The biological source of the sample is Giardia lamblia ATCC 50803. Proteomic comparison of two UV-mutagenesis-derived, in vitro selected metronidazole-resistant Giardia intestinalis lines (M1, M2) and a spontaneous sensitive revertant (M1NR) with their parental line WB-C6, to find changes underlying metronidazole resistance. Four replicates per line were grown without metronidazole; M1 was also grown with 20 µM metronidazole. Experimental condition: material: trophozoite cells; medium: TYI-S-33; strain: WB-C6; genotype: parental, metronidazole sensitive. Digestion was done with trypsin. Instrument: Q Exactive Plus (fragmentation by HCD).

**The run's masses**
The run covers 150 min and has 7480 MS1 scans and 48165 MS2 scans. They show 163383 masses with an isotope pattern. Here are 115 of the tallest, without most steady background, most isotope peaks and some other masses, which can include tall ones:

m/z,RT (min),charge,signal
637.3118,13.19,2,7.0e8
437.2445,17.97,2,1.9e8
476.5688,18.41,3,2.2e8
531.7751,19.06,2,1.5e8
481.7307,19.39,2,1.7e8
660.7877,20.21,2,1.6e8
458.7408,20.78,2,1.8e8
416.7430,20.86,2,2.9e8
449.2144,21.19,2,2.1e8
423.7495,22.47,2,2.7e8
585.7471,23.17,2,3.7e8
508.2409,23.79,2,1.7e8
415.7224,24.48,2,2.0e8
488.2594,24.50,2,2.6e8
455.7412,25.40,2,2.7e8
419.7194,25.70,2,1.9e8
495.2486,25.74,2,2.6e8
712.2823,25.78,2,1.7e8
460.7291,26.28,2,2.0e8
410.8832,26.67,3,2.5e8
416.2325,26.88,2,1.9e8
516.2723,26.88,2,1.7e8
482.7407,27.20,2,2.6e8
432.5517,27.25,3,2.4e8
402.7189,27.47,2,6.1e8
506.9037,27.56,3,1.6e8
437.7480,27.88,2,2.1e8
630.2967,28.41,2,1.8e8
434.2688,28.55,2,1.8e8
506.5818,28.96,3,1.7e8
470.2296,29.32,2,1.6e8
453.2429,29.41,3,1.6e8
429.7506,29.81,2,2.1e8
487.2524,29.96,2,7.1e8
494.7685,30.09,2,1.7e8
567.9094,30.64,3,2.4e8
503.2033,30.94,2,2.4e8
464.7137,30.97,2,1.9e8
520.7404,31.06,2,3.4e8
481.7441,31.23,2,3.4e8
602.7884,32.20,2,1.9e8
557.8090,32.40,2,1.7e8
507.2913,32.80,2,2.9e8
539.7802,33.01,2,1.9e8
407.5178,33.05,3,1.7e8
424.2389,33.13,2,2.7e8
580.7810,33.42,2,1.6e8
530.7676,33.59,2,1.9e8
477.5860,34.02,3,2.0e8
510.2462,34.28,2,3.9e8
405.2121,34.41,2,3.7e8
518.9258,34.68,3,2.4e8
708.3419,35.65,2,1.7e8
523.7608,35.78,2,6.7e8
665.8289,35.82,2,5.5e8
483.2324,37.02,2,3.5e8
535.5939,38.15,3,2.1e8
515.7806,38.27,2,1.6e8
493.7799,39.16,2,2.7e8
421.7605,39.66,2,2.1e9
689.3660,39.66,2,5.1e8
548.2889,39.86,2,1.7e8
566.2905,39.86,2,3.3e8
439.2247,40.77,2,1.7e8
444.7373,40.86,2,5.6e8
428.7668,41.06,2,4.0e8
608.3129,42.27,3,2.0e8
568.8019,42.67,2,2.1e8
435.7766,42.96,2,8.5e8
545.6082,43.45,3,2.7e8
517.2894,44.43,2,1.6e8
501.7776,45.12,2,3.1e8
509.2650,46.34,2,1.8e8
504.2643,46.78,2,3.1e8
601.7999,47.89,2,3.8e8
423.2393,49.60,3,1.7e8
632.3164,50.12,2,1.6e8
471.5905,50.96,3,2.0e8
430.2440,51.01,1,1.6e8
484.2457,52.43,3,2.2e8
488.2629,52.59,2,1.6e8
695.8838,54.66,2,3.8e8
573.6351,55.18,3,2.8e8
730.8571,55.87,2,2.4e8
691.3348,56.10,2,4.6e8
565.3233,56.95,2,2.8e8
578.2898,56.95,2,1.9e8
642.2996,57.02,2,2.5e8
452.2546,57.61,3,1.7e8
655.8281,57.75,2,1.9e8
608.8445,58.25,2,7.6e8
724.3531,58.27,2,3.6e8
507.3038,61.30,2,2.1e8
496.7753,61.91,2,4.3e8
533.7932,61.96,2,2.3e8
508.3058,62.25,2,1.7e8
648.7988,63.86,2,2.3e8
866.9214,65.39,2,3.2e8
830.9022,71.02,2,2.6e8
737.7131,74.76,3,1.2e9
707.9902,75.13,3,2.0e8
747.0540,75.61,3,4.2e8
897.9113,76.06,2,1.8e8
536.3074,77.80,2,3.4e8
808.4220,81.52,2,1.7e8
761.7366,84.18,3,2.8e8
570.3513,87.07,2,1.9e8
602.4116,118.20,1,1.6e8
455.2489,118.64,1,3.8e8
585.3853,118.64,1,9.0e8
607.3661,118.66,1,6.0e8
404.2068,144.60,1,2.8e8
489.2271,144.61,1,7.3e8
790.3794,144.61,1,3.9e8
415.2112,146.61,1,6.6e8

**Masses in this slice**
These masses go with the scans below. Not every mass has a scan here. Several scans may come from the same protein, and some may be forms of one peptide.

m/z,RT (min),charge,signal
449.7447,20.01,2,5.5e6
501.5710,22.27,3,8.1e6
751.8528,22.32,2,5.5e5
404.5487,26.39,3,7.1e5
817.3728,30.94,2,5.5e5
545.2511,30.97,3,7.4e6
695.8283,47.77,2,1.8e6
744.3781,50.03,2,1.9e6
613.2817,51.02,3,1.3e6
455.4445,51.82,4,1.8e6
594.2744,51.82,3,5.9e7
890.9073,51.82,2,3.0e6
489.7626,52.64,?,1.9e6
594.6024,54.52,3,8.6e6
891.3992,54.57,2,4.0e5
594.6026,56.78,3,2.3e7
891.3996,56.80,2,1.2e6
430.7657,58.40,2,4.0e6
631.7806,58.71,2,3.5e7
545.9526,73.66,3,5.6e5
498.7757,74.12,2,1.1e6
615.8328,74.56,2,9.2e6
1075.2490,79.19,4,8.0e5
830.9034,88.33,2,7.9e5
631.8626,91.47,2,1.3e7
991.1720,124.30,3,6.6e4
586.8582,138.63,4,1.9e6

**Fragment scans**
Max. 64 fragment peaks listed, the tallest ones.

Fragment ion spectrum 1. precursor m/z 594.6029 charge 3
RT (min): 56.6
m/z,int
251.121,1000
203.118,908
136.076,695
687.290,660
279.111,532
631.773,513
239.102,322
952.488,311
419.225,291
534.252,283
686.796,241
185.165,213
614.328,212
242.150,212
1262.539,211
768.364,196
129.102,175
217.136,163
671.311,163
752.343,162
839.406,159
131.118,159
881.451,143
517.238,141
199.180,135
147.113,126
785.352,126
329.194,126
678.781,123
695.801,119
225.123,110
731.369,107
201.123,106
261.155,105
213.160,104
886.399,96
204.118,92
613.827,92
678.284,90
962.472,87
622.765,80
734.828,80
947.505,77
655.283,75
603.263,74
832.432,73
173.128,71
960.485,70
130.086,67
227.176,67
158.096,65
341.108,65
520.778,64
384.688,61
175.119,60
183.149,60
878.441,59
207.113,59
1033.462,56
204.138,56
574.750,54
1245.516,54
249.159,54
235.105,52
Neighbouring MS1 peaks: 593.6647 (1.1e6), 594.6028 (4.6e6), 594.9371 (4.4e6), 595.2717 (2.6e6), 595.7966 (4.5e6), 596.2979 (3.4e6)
Possible sequences:
  FMIQGGDFTNHN(deam)GTGGK, very high
Source protein: Peptidyl-prolyl cis-trans isomerase (GL50803_0017163, A8BC67)
Peaks accounted for: y1-H2O at 129.102, y1-NH3 at 130.086, y1 at 147.113, internal IQ at 242.150, a2 at 251.121, y3 at 261.155, y5 at 419.225, y10^2 at 517.238, y6 at 534.252, y11^2 at 574.750, y12^2 at 603.263, y13-H2O^2 at 622.765, y13^2 at 631.773, y7 at 671.311, y14-H2O^2 at 686.796, y14-NH3^2 at 687.290, y14^2 at 695.801, y15^2 at 752.343, y8 at 785.352, y9 at 886.399, y10 at 1033.462, y13-NH3 at 1245.516, y13 at 1262.539

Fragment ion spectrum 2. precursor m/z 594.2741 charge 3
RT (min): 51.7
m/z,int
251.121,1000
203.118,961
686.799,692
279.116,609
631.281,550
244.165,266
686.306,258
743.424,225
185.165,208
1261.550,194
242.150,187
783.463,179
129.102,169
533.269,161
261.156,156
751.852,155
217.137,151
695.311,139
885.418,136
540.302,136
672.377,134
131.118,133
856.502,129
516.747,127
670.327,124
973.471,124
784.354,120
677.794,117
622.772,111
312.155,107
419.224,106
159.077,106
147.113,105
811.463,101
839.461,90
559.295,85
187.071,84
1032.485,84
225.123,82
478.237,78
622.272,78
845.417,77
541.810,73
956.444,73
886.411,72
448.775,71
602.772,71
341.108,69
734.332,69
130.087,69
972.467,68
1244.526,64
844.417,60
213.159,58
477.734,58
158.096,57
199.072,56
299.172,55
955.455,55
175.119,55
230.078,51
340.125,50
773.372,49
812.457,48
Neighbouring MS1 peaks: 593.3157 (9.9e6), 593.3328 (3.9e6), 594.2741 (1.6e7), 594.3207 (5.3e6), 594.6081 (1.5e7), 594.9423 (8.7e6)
Against scan 1, this peptide measures about 0.99 Da lighter. Recurring here: scan 1's y1, y3 and y5. Moved by the same mass, divided by the ion's charge: that scan's y6 to 533.269, y7 to 670.327, y9 to 885.418, y10 to 1032.485, y10^2 to 516.747.
Possible sequences:
  FMIQGGDFTNHNGTGGK, very high
Source protein: Peptidyl-prolyl cis-trans isomerase (GL50803_0017163, A8BC67)
Peaks accounted for: y1-H2O at 129.102, y1-NH3 at 130.087, y1 at 147.113, internal GT at 159.077, internal GGD at 230.078, internal IQ at 242.150, a2 at 251.121, y3 at 261.156, b2 at 279.116, internal IQG at 299.172, y5 at 419.224, y10^2 at 516.747, y6 at 533.269, y12^2 at 602.772, y13-H2O^2 at 622.272, y13-NH3^2 at 622.772, y13^2 at 631.281, y7 at 670.327, y14-H2O^2 at 686.306, y14-NH3^2 at 686.799, y14^2 at 695.311, y15^2 at 751.852, y9 at 885.418, y10 at 1032.485, y13-NH3 at 1244.526, y13 at 1261.550

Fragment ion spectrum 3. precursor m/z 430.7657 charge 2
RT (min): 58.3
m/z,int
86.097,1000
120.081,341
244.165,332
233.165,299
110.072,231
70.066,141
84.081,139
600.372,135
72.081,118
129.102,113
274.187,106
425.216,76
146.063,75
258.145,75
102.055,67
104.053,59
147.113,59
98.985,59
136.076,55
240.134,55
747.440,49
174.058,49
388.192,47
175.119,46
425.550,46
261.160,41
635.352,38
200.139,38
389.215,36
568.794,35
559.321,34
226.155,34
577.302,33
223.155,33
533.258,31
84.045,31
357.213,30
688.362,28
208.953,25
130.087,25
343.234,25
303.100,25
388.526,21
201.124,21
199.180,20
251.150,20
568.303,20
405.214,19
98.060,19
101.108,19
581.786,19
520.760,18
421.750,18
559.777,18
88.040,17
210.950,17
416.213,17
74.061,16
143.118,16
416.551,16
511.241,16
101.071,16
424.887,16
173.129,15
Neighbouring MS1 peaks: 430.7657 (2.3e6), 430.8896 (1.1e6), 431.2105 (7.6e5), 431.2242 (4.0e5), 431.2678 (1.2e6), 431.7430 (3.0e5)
Possible sequences:
  LFGSIVPK, very high
Source protein: Peptidyl-prolyl cis-trans isomerase (GL50803_0017163, A8BC67)
Peaks accounted for: imm. P at 70.066, imm. V at 72.081, imm. K-NH3 at 84.081, imm. L/I at 86.097, imm. K at 101.108, imm. F at 120.081, y1-H2O at 129.102, y1-NH3 at 130.087, y1 at 147.113, internal SI-CO at 173.129, internal SI at 201.124, y2-H2O at 226.155, a2 at 233.165, internal GSI-H2O at 240.134, y2 at 244.165, internal GSI at 258.145, b2 at 261.160, y3 at 343.234, internal GSIV at 357.213, b4 at 405.214, y6 at 600.372, y7 at 747.440

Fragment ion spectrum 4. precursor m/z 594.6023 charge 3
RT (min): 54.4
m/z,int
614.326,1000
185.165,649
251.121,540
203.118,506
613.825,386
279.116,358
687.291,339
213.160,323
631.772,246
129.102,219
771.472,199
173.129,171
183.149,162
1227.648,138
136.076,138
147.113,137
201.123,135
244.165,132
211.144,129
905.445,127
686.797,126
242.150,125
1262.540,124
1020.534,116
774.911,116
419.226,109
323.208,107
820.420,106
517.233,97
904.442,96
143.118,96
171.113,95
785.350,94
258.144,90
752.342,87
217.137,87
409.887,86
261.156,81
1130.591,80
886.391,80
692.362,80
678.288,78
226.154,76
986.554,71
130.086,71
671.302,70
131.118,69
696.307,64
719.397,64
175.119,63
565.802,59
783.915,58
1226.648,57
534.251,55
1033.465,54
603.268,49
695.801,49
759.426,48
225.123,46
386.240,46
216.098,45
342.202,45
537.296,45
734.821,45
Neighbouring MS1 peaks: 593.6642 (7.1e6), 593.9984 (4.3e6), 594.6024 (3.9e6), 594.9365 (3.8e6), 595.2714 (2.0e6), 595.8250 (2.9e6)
Same precursor as scan 1, but 2 min earlier. Recurring here: scan 1's y9, y10, y10^2, y12^2, y13, y13^2, y14^2 and y15^2.
Possible sequences:
  FMIQGGDFTNHN(deam)GTGGK, very high
Source protein: Peptidyl-prolyl cis-trans isomerase (GL50803_0017163, A8BC67)
Peaks accounted for: y1-H2O at 129.102, y1-NH3 at 130.086, y1 at 147.113, internal GTG at 216.098, a2 at 251.121, y3 at 261.156, b2 at 279.116, y5 at 419.226, y10^2 at 517.233, y6 at 534.251, y12^2 at 603.268, y13^2 at 631.772, y7 at 671.302, y14-H2O^2 at 686.797, y14-NH3^2 at 687.291, y14^2 at 695.801, y14^2 isotope at 696.307, y15^2 at 752.342, y8 at 785.350, y9 at 886.391, y10 at 1033.465, y13 at 1262.540

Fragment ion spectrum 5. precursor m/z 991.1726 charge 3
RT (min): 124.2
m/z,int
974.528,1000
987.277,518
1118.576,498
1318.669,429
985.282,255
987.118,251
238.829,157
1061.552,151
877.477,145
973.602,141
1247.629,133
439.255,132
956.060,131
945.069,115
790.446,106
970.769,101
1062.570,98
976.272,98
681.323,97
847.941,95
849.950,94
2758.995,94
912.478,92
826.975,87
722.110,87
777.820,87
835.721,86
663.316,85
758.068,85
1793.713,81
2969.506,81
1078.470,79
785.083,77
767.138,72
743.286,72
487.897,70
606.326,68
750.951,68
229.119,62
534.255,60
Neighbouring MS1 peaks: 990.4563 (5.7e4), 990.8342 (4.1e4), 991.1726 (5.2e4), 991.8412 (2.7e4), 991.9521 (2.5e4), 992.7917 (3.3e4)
Possible sequences:
  FYTSSILPLLDSDSIAEGSPSPYELLR with an M+1 precursor, high
Source protein: valine--tRNA ligase (GL50803_0035428, E2RU00)
Peaks accounted for: internal LD at 229.119, internal PLLD at 439.255, b6-H2O at 681.323, y6 at 790.446, y7 at 877.477, y8 at 974.528, y9 at 1061.552, y10 at 1118.576, y11 at 1247.629, y12 at 1318.669

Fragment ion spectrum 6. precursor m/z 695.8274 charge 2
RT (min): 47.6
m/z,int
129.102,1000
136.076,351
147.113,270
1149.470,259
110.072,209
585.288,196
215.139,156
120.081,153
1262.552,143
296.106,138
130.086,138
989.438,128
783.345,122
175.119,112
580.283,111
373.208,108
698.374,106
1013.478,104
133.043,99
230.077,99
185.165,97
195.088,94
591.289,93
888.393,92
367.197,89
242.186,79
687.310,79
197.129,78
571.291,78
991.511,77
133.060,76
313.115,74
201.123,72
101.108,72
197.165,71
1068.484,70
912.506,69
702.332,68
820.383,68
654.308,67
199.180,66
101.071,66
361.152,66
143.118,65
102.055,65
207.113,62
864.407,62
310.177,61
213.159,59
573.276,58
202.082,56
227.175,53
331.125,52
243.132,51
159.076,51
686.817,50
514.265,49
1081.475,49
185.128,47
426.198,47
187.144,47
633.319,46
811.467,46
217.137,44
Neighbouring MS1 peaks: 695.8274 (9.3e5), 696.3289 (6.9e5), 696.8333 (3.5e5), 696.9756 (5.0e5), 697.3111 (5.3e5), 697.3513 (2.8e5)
Possible sequences:
  KLC(cam)TGEMGFGYK, very high
Source protein: Peptidyl-prolyl cis-trans isomerase (GL50803_0017163, A8BC67)
Peaks accounted for: a1 at 101.108, imm. E at 102.055, imm. F at 120.081, y1-H2O at 129.102, y1-NH3 at 130.086, imm. C(cam) at 133.043, imm. Y at 136.076, y1 at 147.113, b2 at 242.186, y2 at 310.177, y3 at 367.197, y4 at 514.265, y5 at 571.291, parent-H2O^2 at 686.817, parent-NH3^2 at 687.310, y6 at 702.332, y8 at 888.393, y9 at 989.438, b10 at 1081.475, y10 at 1149.470, y11 at 1262.552

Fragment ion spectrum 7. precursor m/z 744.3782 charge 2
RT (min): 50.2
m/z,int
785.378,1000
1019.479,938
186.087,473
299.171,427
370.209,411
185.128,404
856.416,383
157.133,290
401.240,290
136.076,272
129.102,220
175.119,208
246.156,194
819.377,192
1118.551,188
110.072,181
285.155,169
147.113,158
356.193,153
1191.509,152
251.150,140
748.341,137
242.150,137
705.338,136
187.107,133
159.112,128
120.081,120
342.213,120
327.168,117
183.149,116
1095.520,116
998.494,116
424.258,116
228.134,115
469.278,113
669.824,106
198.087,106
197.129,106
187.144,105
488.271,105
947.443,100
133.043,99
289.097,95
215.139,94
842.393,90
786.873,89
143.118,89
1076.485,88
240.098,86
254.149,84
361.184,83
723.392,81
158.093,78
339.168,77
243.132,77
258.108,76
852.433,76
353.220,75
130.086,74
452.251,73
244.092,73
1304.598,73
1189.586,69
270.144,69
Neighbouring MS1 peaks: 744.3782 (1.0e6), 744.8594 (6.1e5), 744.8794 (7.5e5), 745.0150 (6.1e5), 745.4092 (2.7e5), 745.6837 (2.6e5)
Possible sequences:
  ALNAVYAPPSEAER, very high
Source protein: valine--tRNA ligase (GL50803_0035428, E2RU00)
Peaks accounted for: imm. Y at 136.076, a2 at 157.133, y1-NH3 at 158.093, y1 at 175.119, b2 at 185.128, internal NA at 186.087, internal LN at 228.134, internal NAV at 285.155, b3 at 299.171, a4 at 342.213, b4 at 370.209, b5-NH3 at 452.251, b5 at 469.278, y7 at 785.378, y8 at 856.416, y9 at 1019.479, y10 at 1118.551, y11 at 1189.586

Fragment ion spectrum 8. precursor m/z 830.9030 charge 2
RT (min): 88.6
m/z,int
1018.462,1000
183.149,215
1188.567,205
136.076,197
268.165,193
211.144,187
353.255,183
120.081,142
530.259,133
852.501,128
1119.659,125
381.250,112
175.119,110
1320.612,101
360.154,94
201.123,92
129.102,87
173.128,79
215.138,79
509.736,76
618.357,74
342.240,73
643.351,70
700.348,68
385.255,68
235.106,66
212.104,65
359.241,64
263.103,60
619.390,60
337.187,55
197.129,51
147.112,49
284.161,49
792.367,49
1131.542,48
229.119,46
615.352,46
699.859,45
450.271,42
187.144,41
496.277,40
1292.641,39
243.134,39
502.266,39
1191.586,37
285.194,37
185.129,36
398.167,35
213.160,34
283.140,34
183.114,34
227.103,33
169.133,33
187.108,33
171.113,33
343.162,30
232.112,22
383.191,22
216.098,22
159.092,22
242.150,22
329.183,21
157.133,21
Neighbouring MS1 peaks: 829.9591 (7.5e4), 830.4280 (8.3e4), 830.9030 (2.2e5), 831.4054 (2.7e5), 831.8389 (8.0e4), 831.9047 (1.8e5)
Possible sequences:
  DFPIGIPEC(cam)GTDALR, very high
Source protein: valine--tRNA ligase (GL50803_0035428, E2RU00)
Peaks accounted for: imm. F at 120.081, y1 at 175.119, a2 at 235.106, b2 at 263.103, internal PIG at 268.165, y3 at 359.241, b3 at 360.154, internal PIGI at 381.250, a5 at 502.266, y9^2 at 509.736, b5 at 530.259, a6 at 615.352, b6 at 643.351, y13^2 at 699.859, y7 at 792.367, y9 at 1018.462, y10 at 1131.542, y11 at 1188.567

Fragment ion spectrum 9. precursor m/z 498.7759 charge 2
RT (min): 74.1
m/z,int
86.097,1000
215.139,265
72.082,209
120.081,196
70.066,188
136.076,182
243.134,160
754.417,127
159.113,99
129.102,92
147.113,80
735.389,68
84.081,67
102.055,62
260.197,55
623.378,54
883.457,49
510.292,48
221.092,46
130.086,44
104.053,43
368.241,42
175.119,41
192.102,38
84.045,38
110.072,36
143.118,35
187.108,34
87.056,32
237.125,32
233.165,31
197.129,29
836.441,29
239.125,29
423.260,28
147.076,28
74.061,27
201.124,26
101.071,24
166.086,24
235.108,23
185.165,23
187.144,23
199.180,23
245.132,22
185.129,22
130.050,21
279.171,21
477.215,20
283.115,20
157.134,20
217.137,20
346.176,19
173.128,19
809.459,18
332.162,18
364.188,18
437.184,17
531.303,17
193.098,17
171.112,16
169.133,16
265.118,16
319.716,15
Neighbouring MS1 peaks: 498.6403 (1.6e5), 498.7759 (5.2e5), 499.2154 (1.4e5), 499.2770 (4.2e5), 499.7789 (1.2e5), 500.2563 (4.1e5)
Possible sequences:
  LEMLSYLK, very high
Source protein: valine--tRNA ligase (GL50803_0035428, E2RU00)
Peaks accounted for: imm. E-H2O at 84.045, imm. K-NH3 at 84.081, imm. L/I at 86.097, imm. E at 102.055, imm. M at 104.053, y1-H2O at 129.102, y1-NH3 at 130.086, imm. Y at 136.076, y1 at 147.113, internal LS-CO at 173.128, internal LS at 201.124, a2 at 215.139, internal ML-CO at 217.137, b2 at 243.134, internal ML at 245.132, y2 at 260.197, internal MLS at 332.162, a3 at 346.176, internal LSY at 364.188, y3 at 423.260, y4 at 510.292, y5 at 623.378, y6 at 754.417, y7 at 883.457

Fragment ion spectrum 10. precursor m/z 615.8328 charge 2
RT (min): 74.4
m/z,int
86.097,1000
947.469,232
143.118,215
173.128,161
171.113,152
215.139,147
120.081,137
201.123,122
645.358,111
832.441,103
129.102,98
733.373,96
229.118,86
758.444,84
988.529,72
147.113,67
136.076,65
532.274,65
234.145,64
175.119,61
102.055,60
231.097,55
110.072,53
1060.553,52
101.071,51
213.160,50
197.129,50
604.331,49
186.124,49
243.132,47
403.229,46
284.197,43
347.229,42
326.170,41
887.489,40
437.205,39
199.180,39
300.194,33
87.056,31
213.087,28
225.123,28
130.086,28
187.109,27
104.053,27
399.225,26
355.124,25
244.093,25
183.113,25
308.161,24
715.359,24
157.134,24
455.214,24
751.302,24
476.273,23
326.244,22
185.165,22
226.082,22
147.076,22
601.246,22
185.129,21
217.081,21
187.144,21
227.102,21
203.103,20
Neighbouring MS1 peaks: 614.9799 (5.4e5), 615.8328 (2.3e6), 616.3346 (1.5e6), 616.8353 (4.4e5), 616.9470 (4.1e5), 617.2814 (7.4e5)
Possible sequences:
  GLIDVEQELSK, very high
Source protein: valine--tRNA ligase (GL50803_0035428, E2RU00)
Peaks accounted for: imm. L/I at 86.097, imm. Q at 101.071, imm. E at 102.055, y1-H2O at 129.102, y1-NH3 at 130.086, a2 at 143.118, y1 at 147.113, b2 at 171.113, internal LS-CO at 173.128, internal LS-H2O at 183.113, internal LS at 201.123, internal EL-CO at 215.139, internal EL-H2O at 225.123, internal ID at 229.118, y2 at 234.145, internal EL at 243.132, b3 at 284.197, y3 at 347.229, b4 at 399.225, y4 at 476.273, y5 at 604.331, y6-H2O at 715.359, y6 at 733.373, y7 at 832.441, y8 at 947.469, y9 at 1060.553

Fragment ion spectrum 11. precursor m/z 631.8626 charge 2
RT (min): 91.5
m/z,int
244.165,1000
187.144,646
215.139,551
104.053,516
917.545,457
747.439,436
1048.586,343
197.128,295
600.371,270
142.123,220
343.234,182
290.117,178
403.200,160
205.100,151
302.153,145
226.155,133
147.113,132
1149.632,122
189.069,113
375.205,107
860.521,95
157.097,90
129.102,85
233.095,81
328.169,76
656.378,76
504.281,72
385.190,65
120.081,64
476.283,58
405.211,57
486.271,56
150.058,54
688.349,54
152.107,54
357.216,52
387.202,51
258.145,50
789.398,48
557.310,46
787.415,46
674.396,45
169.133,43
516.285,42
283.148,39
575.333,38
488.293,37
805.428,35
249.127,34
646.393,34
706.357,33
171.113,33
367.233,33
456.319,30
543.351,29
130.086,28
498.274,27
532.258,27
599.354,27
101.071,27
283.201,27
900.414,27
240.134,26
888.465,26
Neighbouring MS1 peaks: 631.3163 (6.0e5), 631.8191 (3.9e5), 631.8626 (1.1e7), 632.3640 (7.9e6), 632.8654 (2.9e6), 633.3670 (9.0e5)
Relative to scan 3, the neutral mass is about 402.19 Da heavier. Shared peaks include that scan's y1, y2, y3, y6 and y7.
Possible sequences:
  ITMGLFGSIVPK, very high
Source protein: Peptidyl-prolyl cis-trans isomerase (GL50803_0017163, A8BC67)
Peaks accounted for: imm. M at 104.053, imm. F at 120.081, y1-H2O at 129.102, y1-NH3 at 130.086, y1 at 147.113, internal GL at 171.113, a2 at 187.144, internal MG at 189.069, b2-H2O at 197.128, internal TM-CO at 205.100, b2 at 215.139, y2-H2O at 226.155, internal TM at 233.095, internal GSI-H2O at 240.134, y2 at 244.165, internal GSI at 258.145, internal TMG at 290.117, internal MGL at 302.153, b3-H2O at 328.169, y3 at 343.234, a4 at 375.205, b4-H2O at 385.190, b4 at 403.200, internal LFGS at 405.211, y4 at 456.319, a5 at 488.293, b5-H2O at 498.274, b5 at 516.285, y5 at 543.351, y6 at 600.371, y7 at 747.439, b8-H2O at 789.398, y8 at 860.521, y9 at 917.545, y10 at 1048.586, y11 at 1149.632

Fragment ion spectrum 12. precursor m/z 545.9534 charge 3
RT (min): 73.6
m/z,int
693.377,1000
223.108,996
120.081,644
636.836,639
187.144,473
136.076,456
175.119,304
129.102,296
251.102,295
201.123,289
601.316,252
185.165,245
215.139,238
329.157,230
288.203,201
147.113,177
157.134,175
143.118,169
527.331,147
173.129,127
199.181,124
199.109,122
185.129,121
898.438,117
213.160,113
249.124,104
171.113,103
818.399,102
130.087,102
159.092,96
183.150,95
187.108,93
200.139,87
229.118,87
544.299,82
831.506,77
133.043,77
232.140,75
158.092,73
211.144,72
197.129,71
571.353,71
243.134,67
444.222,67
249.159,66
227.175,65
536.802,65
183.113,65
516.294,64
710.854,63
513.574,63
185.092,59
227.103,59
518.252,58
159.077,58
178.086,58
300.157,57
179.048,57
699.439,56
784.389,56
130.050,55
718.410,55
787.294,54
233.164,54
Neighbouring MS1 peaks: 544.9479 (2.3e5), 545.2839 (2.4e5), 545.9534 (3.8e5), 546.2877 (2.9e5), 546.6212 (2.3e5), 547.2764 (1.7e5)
Possible sequences:
  SYLANIRPWC(cam)ISR, very high
Source protein: valine--tRNA ligase (GL50803_0035428, E2RU00)
Peaks accounted for: imm. C(cam) at 133.043, imm. Y at 136.076, internal LA-CO at 157.134, y1-NH3 at 158.092, imm. W at 159.092, internal IS-CO at 173.129, y1 at 175.119, internal IS-H2O at 183.113, internal LA at 185.129, internal IS at 201.123, a2 at 223.108, b2 at 251.102, y8^2 at 544.299, y9^2 at 601.316, y10^2 at 636.836, y11^2 at 693.377, y6 at 818.399

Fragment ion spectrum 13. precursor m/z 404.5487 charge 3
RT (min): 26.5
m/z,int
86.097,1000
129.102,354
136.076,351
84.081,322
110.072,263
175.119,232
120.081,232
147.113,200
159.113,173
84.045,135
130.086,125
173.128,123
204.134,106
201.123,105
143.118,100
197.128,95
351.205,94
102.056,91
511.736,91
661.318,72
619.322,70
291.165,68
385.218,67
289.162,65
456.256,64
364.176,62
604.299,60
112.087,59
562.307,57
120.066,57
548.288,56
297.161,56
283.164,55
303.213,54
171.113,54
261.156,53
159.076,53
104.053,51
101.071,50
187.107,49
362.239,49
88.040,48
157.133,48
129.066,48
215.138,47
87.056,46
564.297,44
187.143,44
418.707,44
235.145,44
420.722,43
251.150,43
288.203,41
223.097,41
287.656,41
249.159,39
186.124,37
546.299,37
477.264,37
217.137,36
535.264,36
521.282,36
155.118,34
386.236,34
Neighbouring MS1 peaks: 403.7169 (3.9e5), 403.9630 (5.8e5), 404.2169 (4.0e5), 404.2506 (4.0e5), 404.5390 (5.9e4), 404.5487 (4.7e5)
Possible sequences:
  RLDAHAEIMR, low
Source protein: valine--tRNA ligase (GL50803_0035428, E2RU00), if the peptide is right
Peaks accounted for: imm. E-H2O at 84.045, imm. L/I at 86.097, imm. D at 88.040, imm. E at 102.056, imm. M at 104.053, imm. H at 110.072, imm. R-NH3 at 112.087, y1 at 175.119, b5^2 at 297.161, b3 at 385.218, b4 at 456.256, y4 at 548.288, y5 at 619.322

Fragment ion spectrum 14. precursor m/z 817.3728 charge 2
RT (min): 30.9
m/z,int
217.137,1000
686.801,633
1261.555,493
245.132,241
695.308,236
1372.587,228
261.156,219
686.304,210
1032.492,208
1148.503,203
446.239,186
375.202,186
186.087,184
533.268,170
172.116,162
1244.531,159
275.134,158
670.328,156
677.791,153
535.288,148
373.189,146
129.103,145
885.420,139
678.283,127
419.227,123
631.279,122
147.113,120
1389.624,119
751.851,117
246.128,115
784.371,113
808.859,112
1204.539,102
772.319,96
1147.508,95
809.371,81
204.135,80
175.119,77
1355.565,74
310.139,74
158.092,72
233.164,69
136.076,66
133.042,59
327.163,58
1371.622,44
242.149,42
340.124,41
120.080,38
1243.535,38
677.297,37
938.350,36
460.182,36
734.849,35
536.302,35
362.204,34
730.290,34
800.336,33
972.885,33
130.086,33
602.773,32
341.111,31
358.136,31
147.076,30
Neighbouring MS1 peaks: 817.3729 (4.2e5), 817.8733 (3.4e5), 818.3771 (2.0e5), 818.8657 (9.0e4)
Relative to scan 2, the neutral mass is about 147.07 Da lighter. Recurring here: that scan's y7, y9, y10, y12^2, y13, y13^2, y14^2 and y15^2.
Possible sequences:
  MIQGGDFTNHNGTGGK, very high
Source protein: Peptidyl-prolyl cis-trans isomerase (GL50803_0017163, A8BC67)
Peaks accounted for: imm. F at 120.080, y1-H2O at 129.103, y1-NH3 at 130.086, y1 at 147.113, internal QG-CO at 158.092, internal QG at 186.087, y2 at 204.135, a2 at 217.137, internal IQ at 242.149, b2 at 245.132, y3 at 261.156, internal QGGD at 358.136, y4 at 362.204, b3 at 373.189, y5 at 419.227, y6 at 533.268, y12^2 at 602.773, y13^2 at 631.279, y7 at 670.328, b13-H2O^2 at 678.283, y14-H2O^2 at 686.304, y14-NH3^2 at 686.801, y14^2 at 695.308, y15^2 at 751.851, y8 at 784.371, parent-NH3^2 at 808.859, y9 at 885.420, y10 at 1032.492, y11 at 1147.508, y12 at 1204.539, y13-H2O at 1243.535, y13-NH3 at 1244.531, y13 at 1261.555, b13-H2O at 1355.565, y14-H2O at 1371.622, y14-NH3 at 1372.587, y14 at 1389.624

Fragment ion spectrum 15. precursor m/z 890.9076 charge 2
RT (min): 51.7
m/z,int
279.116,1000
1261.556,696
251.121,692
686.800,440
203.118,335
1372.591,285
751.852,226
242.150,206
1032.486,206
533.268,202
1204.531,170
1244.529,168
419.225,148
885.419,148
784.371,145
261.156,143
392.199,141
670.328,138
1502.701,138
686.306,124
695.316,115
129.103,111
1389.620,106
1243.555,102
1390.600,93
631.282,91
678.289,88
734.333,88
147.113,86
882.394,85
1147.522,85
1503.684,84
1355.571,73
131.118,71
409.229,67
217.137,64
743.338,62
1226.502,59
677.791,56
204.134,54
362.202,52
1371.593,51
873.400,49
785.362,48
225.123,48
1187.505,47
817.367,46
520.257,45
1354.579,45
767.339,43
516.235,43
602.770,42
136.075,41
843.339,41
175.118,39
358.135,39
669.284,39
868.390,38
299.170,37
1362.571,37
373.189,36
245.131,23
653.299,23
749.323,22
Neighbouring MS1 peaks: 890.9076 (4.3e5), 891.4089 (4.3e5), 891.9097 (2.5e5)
The same neutral mass as scan 2, in a different charge state and at about the same time. Shared peaks include scan 2's y7, y9, y10, y12^2, y13, y13^2, y14^2 and y15^2.
Possible sequences:
  FMIQGGDFTNHNGTGGK, very high
Source protein: Peptidyl-prolyl cis-trans isomerase (GL50803_0017163, A8BC67)
Peaks accounted for: y1-H2O at 129.103, y1 at 147.113, y2 at 204.134, internal MI-CO at 217.137, internal IQ at 242.150, internal MI at 245.131, a2 at 251.121, y3 at 261.156, b2 at 279.116, internal IQG at 299.170, internal QGGD at 358.135, y4 at 362.202, internal MIQ at 373.189, b3 at 392.199, y5 at 419.225, y6-NH3 at 516.235, b4 at 520.257, y6 at 533.268, y12^2 at 602.770, y13^2 at 631.282, y7-NH3 at 653.299, y7 at 670.328, y14-H2O^2 at 686.306, y14-NH3^2 at 686.800, y14^2 at 695.316, y15-NH3^2 at 743.338, b7 at 749.323, y15^2 at 751.852, y8-NH3 at 767.339, y8 at 784.371, y16^2 at 817.367, y9-NH3 at 868.390, parent-NH3^2 at 882.394, y9 at 885.419, y10 at 1032.486, y11 at 1147.522, y12-NH3 at 1187.505, y12 at 1204.531, y13-H2O at 1243.555, y13-NH3 at 1244.529, y13 at 1261.556, y14-H2O at 1371.593, y14-NH3 at 1372.591, y14 at 1389.620, y15 at 1502.701

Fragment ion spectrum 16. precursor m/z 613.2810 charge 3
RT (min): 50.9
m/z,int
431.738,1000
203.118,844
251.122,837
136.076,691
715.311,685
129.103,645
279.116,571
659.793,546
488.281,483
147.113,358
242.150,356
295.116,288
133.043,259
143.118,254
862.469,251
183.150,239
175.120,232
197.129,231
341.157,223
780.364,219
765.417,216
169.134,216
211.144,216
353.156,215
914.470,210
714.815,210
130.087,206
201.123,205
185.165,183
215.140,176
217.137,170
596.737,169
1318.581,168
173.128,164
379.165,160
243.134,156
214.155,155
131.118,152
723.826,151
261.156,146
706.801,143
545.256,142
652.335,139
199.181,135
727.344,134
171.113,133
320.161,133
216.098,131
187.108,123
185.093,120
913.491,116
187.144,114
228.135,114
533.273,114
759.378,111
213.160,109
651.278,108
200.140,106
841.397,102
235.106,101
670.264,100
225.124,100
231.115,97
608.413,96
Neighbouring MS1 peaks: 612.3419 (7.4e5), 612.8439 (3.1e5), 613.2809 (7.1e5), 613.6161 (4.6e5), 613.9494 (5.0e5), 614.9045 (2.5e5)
Against scan 15, the neutral mass is about 57.02 Da heavier. Shared peaks include that scan's b2, y1, y3 and y6. Moved by the same mass, divided by the ion's charge: scan 15's y7 to 727.344, y8 to 841.397, y13 to 1318.581, y13^2 to 659.793, y14^2 to 723.826.
Possible sequences:
  FMIQGGDFTNH(cam)NGTGGK, high
Source protein: Peptidyl-prolyl cis-trans isomerase (GL50803_0017163, A8BC67)
Peaks accounted for: y1-H2O at 129.103, y1-NH3 at 130.087, y1 at 147.113, y2-NH3 at 187.108, internal GTG at 216.098, a2 at 251.122, y3 at 261.156, b2 at 279.116, y6 at 533.273, y10^2 at 545.256, y13-NH3^2 at 651.278, y13^2 at 659.793, y14-H2O^2 at 714.815, y14-NH3^2 at 715.311, y14^2 at 723.826, y7 at 727.344, y15^2 at 780.364, y8 at 841.397, y13 at 1318.581

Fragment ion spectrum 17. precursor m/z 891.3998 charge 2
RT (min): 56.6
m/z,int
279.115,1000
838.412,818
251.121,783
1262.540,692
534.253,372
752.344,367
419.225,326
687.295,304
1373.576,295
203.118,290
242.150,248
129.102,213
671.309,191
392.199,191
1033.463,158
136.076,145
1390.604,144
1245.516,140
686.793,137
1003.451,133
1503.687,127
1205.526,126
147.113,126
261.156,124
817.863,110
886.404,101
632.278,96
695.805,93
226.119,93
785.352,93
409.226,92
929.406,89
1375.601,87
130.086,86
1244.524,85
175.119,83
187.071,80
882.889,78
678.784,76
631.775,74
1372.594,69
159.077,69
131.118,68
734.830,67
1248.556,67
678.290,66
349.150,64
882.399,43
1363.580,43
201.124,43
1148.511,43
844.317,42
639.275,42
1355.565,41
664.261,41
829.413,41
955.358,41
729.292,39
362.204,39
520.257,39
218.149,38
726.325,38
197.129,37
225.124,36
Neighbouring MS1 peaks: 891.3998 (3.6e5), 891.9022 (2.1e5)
Same neutral mass as scan 4, in a different charge state, but 2 min later. Recurring here: scan 4's y7, y8, y9, y10, y13, y13^2, y14^2 and y15^2.
Possible sequences:
  FMIQGGDFTNHN(deam)GTGGK, very high
Source protein: Peptidyl-prolyl cis-trans isomerase (GL50803_0017163, A8BC67)
Peaks accounted for: y1-H2O at 129.102, y1-NH3 at 130.086, y1 at 147.113, internal GT at 159.077, internal IQ at 242.150, a2 at 251.121, y3 at 261.156, b2 at 279.115, y4 at 362.204, b3 at 392.199, y5 at 419.225, b4 at 520.257, y6 at 534.253, y13^2 at 631.775, y13^2 isotope at 632.278, y7 at 671.309, y14-H2O^2 at 686.793, y14-NH3^2 at 687.295, y14^2 at 695.805, y15^2 at 752.344, y8 at 785.352, y16^2 at 817.863, parent-H2O^2 at 882.399, parent-NH3^2 at 882.889, y9 at 886.404, y10 at 1033.463, y11 at 1148.511, y12 at 1205.526, y13-H2O at 1244.524, y13-NH3 at 1245.516, b11 at 1248.556, y13 at 1262.540, b12 at 1363.580, y14-H2O at 1372.594, y14-NH3 at 1373.576, y14 at 1390.604, y15 at 1503.687

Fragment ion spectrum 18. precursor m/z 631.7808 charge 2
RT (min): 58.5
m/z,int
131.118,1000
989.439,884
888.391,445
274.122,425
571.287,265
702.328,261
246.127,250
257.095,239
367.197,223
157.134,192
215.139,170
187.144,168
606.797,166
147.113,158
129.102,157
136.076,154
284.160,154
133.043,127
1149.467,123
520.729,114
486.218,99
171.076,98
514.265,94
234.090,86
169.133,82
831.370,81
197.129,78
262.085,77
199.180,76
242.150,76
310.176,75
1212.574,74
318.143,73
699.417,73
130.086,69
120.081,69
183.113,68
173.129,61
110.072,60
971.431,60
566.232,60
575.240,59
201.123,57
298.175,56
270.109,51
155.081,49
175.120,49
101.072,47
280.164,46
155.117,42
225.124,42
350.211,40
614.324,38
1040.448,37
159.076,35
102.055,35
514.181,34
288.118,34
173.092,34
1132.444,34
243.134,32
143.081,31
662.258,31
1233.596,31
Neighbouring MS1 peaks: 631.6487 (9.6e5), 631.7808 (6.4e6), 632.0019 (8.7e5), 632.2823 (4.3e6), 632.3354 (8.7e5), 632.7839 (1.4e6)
Relative to scan 6, the neutral mass is about 128.09 Da lighter. The peaks in common include that scan's y2, y3, y4, y5, y6, y8, y9 and y10.
Possible sequences:
  LC(cam)TGEMGFGYK, very high
Source protein: Peptidyl-prolyl cis-trans isomerase (GL50803_0017163, A8BC67)
Peaks accounted for: imm. E at 102.055, imm. F at 120.081, y1-H2O at 129.102, y1-NH3 at 130.086, imm. C(cam) at 133.043, imm. Y at 136.076, y1 at 147.113, internal TG at 159.076, internal C(cam)T-CO at 234.090, a2 at 246.127, internal C(cam)T at 262.085, internal TGE-H2O at 270.109, b2 at 274.122, internal TGE at 288.118, y2 at 310.176, y3 at 367.197, y9-H2O^2 at 486.218, y4 at 514.265, y10-H2O^2 at 566.232, y5 at 571.287, y10^2 at 575.240, y6 at 702.328, y7 at 831.370, y8 at 888.391, y9-H2O at 971.431, y9 at 989.439, y10-NH3 at 1132.444, y10 at 1149.467

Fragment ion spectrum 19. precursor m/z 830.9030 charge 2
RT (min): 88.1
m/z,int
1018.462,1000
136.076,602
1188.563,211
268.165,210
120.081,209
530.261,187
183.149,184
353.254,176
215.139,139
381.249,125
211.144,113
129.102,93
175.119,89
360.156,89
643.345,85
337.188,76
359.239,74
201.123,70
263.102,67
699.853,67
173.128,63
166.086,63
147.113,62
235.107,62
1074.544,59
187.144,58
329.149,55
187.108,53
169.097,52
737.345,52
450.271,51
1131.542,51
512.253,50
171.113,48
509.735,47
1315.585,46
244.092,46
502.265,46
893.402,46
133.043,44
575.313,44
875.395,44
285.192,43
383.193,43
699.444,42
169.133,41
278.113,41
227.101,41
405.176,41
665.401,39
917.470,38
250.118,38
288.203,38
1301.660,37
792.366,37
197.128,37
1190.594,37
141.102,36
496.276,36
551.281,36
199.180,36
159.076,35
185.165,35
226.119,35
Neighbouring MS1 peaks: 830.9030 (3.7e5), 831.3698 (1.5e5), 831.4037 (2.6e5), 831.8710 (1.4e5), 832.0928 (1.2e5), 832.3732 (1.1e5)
Same precursor as scan 8. Shared peaks include scan 8's y1, y3, y7, y9, y9^2, y10, y11 and y13^2.
Possible sequences:
  DFPIGIPEC(cam)GTDALR, very high
Source protein: valine--tRNA ligase (GL50803_0035428, E2RU00)
Peaks accounted for: imm. F at 120.081, imm. C(cam) at 133.043, internal GT at 159.076, internal IG at 171.113, y1 at 175.119, internal PI-CO at 183.149, internal PI at 211.144, internal PE at 227.101, a2 at 235.107, b2 at 263.102, internal PIG at 268.165, y2 at 288.203, y3 at 359.239, b3 at 360.156, internal PIGI at 381.249, a5 at 502.265, y9^2 at 509.735, b5-H2O at 512.253, b5 at 530.261, y5 at 575.313, b6 at 643.345, y13^2 at 699.853, y7 at 792.366, y9 at 1018.462, y10 at 1131.542, y11 at 1188.563, y12 at 1301.660

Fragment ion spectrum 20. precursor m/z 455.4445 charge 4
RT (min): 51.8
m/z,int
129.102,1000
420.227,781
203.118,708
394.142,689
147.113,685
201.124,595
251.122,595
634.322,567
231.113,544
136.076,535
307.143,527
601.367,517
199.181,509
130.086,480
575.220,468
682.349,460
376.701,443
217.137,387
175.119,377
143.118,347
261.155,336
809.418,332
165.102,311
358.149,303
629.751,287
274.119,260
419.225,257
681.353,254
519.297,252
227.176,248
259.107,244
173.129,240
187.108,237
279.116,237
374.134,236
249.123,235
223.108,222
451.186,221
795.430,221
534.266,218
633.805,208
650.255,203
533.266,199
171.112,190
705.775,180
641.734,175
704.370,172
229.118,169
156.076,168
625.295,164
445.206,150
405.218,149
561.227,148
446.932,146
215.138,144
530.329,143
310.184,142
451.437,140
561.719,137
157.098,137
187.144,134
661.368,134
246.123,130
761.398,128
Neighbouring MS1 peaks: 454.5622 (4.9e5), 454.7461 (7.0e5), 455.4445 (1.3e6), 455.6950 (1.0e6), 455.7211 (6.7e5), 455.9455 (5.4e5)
Possible sequences:
  FMIQGGDFTNHNGTGGK plus a calcium ion in place of two protons (+37.947 Da), site not determined, low
Source protein: Peptidyl-prolyl cis-trans isomerase (GL50803_0017163, A8BC67), if the peptide is right
Peaks accounted for: y1-H2O at 129.102, y1-NH3 at 130.086, y1 at 147.113, y2-NH3 at 187.108, a2 at 251.122, y3 at 261.155, b2 at 279.116, y5 at 419.225, parent-NH3^4 at 451.186, parent-NH3^4 isotope at 451.437, y6 at 533.266, y13^2 at 650.255, y14-NH3^2 at 705.775

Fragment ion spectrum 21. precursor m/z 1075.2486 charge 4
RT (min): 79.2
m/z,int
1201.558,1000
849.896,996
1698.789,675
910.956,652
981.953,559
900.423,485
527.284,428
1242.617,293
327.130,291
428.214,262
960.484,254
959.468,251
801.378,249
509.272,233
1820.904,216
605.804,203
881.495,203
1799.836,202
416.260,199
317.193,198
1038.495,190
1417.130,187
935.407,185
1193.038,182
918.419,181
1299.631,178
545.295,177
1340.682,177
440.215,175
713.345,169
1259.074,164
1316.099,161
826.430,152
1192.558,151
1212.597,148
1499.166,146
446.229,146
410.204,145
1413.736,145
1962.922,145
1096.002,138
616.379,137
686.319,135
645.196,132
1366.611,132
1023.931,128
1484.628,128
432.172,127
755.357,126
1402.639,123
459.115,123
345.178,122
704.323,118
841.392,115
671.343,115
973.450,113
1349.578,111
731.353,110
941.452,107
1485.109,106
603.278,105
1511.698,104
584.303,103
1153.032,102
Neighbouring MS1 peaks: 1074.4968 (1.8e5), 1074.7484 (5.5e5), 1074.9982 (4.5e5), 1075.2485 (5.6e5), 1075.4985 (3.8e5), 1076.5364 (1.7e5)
Possible sequences:
  TTAATVGELDPTAAYTTNDPNDIYTPC(cam)TQSEDHQSIVAAR with an M+3 precursor, very high
Source protein: valine--tRNA ligase (GL50803_0035428, E2RU00)
Peaks accounted for: y3 at 317.193, internal NDP at 327.130, b4 at 345.178, y4 at 416.260, b5-H2O at 428.214, internal TTND at 432.172, internal PNDI at 440.215, b5 at 446.229, b6-H2O at 527.284, b6 at 545.295, b7-H2O at 584.303, internal PNDIY at 603.278, y6 at 616.379, internal PNDIYT at 704.323, b8-H2O at 713.345, b8 at 731.353, y14^2 at 801.378, b9-H2O at 826.430, y15-NH3^2 at 841.392, y15^2 at 849.896, y8 at 881.495, y16^2 at 900.423, b10-H2O at 941.452, b10 at 959.468, y17-NH3^2 at 973.450, y17^2 at 981.953, y18^2 at 1038.495, y19^2 at 1096.002, y20^2 at 1153.032, y21-H2O^2 at 1192.558, y21-NH3^2 at 1193.038, y21^2 at 1201.558, y11 at 1212.597, y22^2 at 1259.074, b14 at 1299.631, y23^2 at 1316.099, y24^2 at 1366.611, y25^2 at 1417.130, y15 at 1698.789, y16 at 1799.836, y17 at 1962.922

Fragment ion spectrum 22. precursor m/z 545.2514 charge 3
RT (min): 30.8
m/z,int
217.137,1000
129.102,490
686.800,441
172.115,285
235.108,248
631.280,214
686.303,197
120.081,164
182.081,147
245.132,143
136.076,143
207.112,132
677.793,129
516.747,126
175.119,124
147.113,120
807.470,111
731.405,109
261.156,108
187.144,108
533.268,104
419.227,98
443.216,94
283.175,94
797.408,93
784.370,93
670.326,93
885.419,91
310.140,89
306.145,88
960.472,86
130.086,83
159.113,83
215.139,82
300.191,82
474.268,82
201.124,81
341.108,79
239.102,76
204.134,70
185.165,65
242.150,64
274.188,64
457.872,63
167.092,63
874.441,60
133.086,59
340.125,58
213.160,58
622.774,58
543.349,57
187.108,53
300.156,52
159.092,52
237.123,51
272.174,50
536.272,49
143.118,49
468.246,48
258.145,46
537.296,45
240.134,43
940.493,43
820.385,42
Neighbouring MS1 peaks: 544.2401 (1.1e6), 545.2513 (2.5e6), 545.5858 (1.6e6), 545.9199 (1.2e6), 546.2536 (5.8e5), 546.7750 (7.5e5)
The same neutral mass as scan 14, at another charge and at about the same time. The peaks in common include that scan's y2, y3, y5, y6, y7, y8, y9 and y13^2.
Possible sequences:
  MIQGGDFTNHNGTGGK, very high
Source protein: Peptidyl-prolyl cis-trans isomerase (GL50803_0017163, A8BC67)
Peaks accounted for: imm. F at 120.081, y1-H2O at 129.102, y1-NH3 at 130.086, y1 at 147.113, y2-NH3 at 187.108, y2 at 204.134, a2 at 217.137, internal IQ at 242.150, b2 at 245.132, y3 at 261.156, y5 at 419.227, y9^2 at 443.216, y10^2 at 516.747, y6 at 533.268, y13-NH3^2 at 622.774, y13^2 at 631.280, y7 at 670.326, y14-H2O^2 at 686.303, y14-NH3^2 at 686.800, y8 at 784.370, y9 at 885.419

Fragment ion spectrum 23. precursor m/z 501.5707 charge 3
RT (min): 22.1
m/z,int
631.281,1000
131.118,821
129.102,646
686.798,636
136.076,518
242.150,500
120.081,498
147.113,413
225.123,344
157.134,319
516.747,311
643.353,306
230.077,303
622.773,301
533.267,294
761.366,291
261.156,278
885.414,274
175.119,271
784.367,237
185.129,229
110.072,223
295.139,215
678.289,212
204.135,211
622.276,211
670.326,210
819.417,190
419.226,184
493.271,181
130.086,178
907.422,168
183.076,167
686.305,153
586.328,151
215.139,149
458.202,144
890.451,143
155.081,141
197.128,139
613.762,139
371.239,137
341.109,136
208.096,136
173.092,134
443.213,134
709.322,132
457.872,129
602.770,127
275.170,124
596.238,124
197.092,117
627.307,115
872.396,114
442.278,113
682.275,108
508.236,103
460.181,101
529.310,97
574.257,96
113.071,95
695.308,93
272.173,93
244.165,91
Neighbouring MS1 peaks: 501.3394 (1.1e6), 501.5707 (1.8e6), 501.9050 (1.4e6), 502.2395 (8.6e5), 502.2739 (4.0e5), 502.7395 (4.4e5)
Relative to scan 14, this peptide measures about 131.04 Da lighter. The peaks in common include that scan's y5, y6, y7, y8, y9, y12^2, y13^2 and y14^2. Moved by the same mass: scan 14's b3 to 242.150 (b2 here).
Possible sequences:
  IQGGDFTNHNGTGGK, very high
Source protein: Peptidyl-prolyl cis-trans isomerase (GL50803_0017163, A8BC67)
Peaks accounted for: imm. H at 110.072, imm. F at 120.081, y1-H2O at 129.102, y1-NH3 at 130.086, y1 at 147.113, y4-NH3^2 at 173.092, y2 at 204.135, b2-NH3 at 225.123, internal GGD at 230.077, b2 at 242.150, y3 at 261.156, y5 at 419.226, y9^2 at 443.213, y10-NH3^2 at 508.236, y10^2 at 516.747, y6 at 533.267, y11^2 at 574.257, y12^2 at 602.770, y13-H2O^2 at 622.276, y13-NH3^2 at 622.773, y13^2 at 631.281, y7 at 670.326, y14-H2O^2 at 686.305, y14-NH3^2 at 686.798, y14^2 at 695.308, y8 at 784.367, y9 at 885.414

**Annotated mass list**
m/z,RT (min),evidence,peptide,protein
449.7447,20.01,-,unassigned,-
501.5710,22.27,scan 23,IQGGDFTNHNGTGGK,Peptidyl-prolyl cis-trans isomerase (A8BC67)
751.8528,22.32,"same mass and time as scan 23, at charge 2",IQGGDFTNHNGTGGK,Peptidyl-prolyl cis-trans isomerase (A8BC67)
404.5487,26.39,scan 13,RLDAHAEIMR (uncertain),"valine--tRNA ligase (E2RU00), if the peptide is right"
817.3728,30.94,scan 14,MIQGGDFTNHNGTGGK,Peptidyl-prolyl cis-trans isomerase (A8BC67)
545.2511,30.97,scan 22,MIQGGDFTNHNGTGGK,Peptidyl-prolyl cis-trans isomerase (A8BC67)
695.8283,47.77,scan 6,KLC(cam)TGEMGFGYK,Peptidyl-prolyl cis-trans isomerase (A8BC67)
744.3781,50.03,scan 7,ALNAVYAPPSEAER,valine--tRNA ligase (E2RU00)
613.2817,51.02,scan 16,FMIQGGDFTNH(cam)NGTGGK,Peptidyl-prolyl cis-trans isomerase (A8BC67)
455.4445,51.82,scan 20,"FMIQGGDFTNHNGTGGK plus a calcium ion in place of two protons (+37.947 Da), site not determined (only a guess)","Peptidyl-prolyl cis-trans isomerase (A8BC67), if the peptide is right"
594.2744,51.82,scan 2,FMIQGGDFTNHNGTGGK,Peptidyl-prolyl cis-trans isomerase (A8BC67)
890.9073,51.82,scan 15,FMIQGGDFTNHNGTGGK,Peptidyl-prolyl cis-trans isomerase (A8BC67)
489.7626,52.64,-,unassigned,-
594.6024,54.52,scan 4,FMIQGGDFTNHN(deam)GTGGK,Peptidyl-prolyl cis-trans isomerase (A8BC67)
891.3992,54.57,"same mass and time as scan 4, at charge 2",FMIQGGDFTNHN(deam)GTGGK,Peptidyl-prolyl cis-trans isomerase (A8BC67)
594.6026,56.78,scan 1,FMIQGGDFTNHN(deam)GTGGK,Peptidyl-prolyl cis-trans isomerase (A8BC67)
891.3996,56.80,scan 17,FMIQGGDFTNHN(deam)GTGGK,Peptidyl-prolyl cis-trans isomerase (A8BC67)
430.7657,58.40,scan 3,LFGSIVPK,Peptidyl-prolyl cis-trans isomerase (A8BC67)
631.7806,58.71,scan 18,LC(cam)TGEMGFGYK,Peptidyl-prolyl cis-trans isomerase (A8BC67)
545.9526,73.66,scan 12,SYLANIRPWC(cam)ISR,valine--tRNA ligase (E2RU00)
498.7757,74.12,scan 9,LEMLSYLK,valine--tRNA ligase (E2RU00)
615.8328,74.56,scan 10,GLIDVEQELSK,valine--tRNA ligase (E2RU00)
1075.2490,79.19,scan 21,TTAATVGELDPTAAYTTNDPNDIYTPC(cam)TQSEDHQSIVAAR with an M+3 precursor,valine--tRNA ligase (E2RU00)
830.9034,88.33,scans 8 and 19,DFPIGIPEC(cam)GTDALR,valine--tRNA ligase (E2RU00)
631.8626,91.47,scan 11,ITMGLFGSIVPK,Peptidyl-prolyl cis-trans isomerase (A8BC67)
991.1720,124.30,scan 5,FYTSSILPLLDSDSIAEGSPSPYELLR with an M+1 precursor,valine--tRNA ligase (E2RU00)
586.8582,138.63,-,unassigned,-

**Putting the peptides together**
- Scans 1, 2, 3, 4, 6, 11, 14, 15, 16, 17, 18, 22 and 23: 7 peptides of Peptidyl-prolyl cis-trans isomerase (GL50803_0017163, A8BC67). These scans cover residues 23-34, 41-52 and 63-79 of its 168 residues. Scan 20 may belong here too.
- Scans 5, 7, 8, 9, 10, 12, 19 and 21: 7 peptides of valine--tRNA ligase (GL50803_0035428, E2RU00). These scans cover residues 316-342, 479-486, 530-543, 557-569, 751-765, 855-894 and 1145-1155 of its 1218 residues. Scan 13 may belong here too.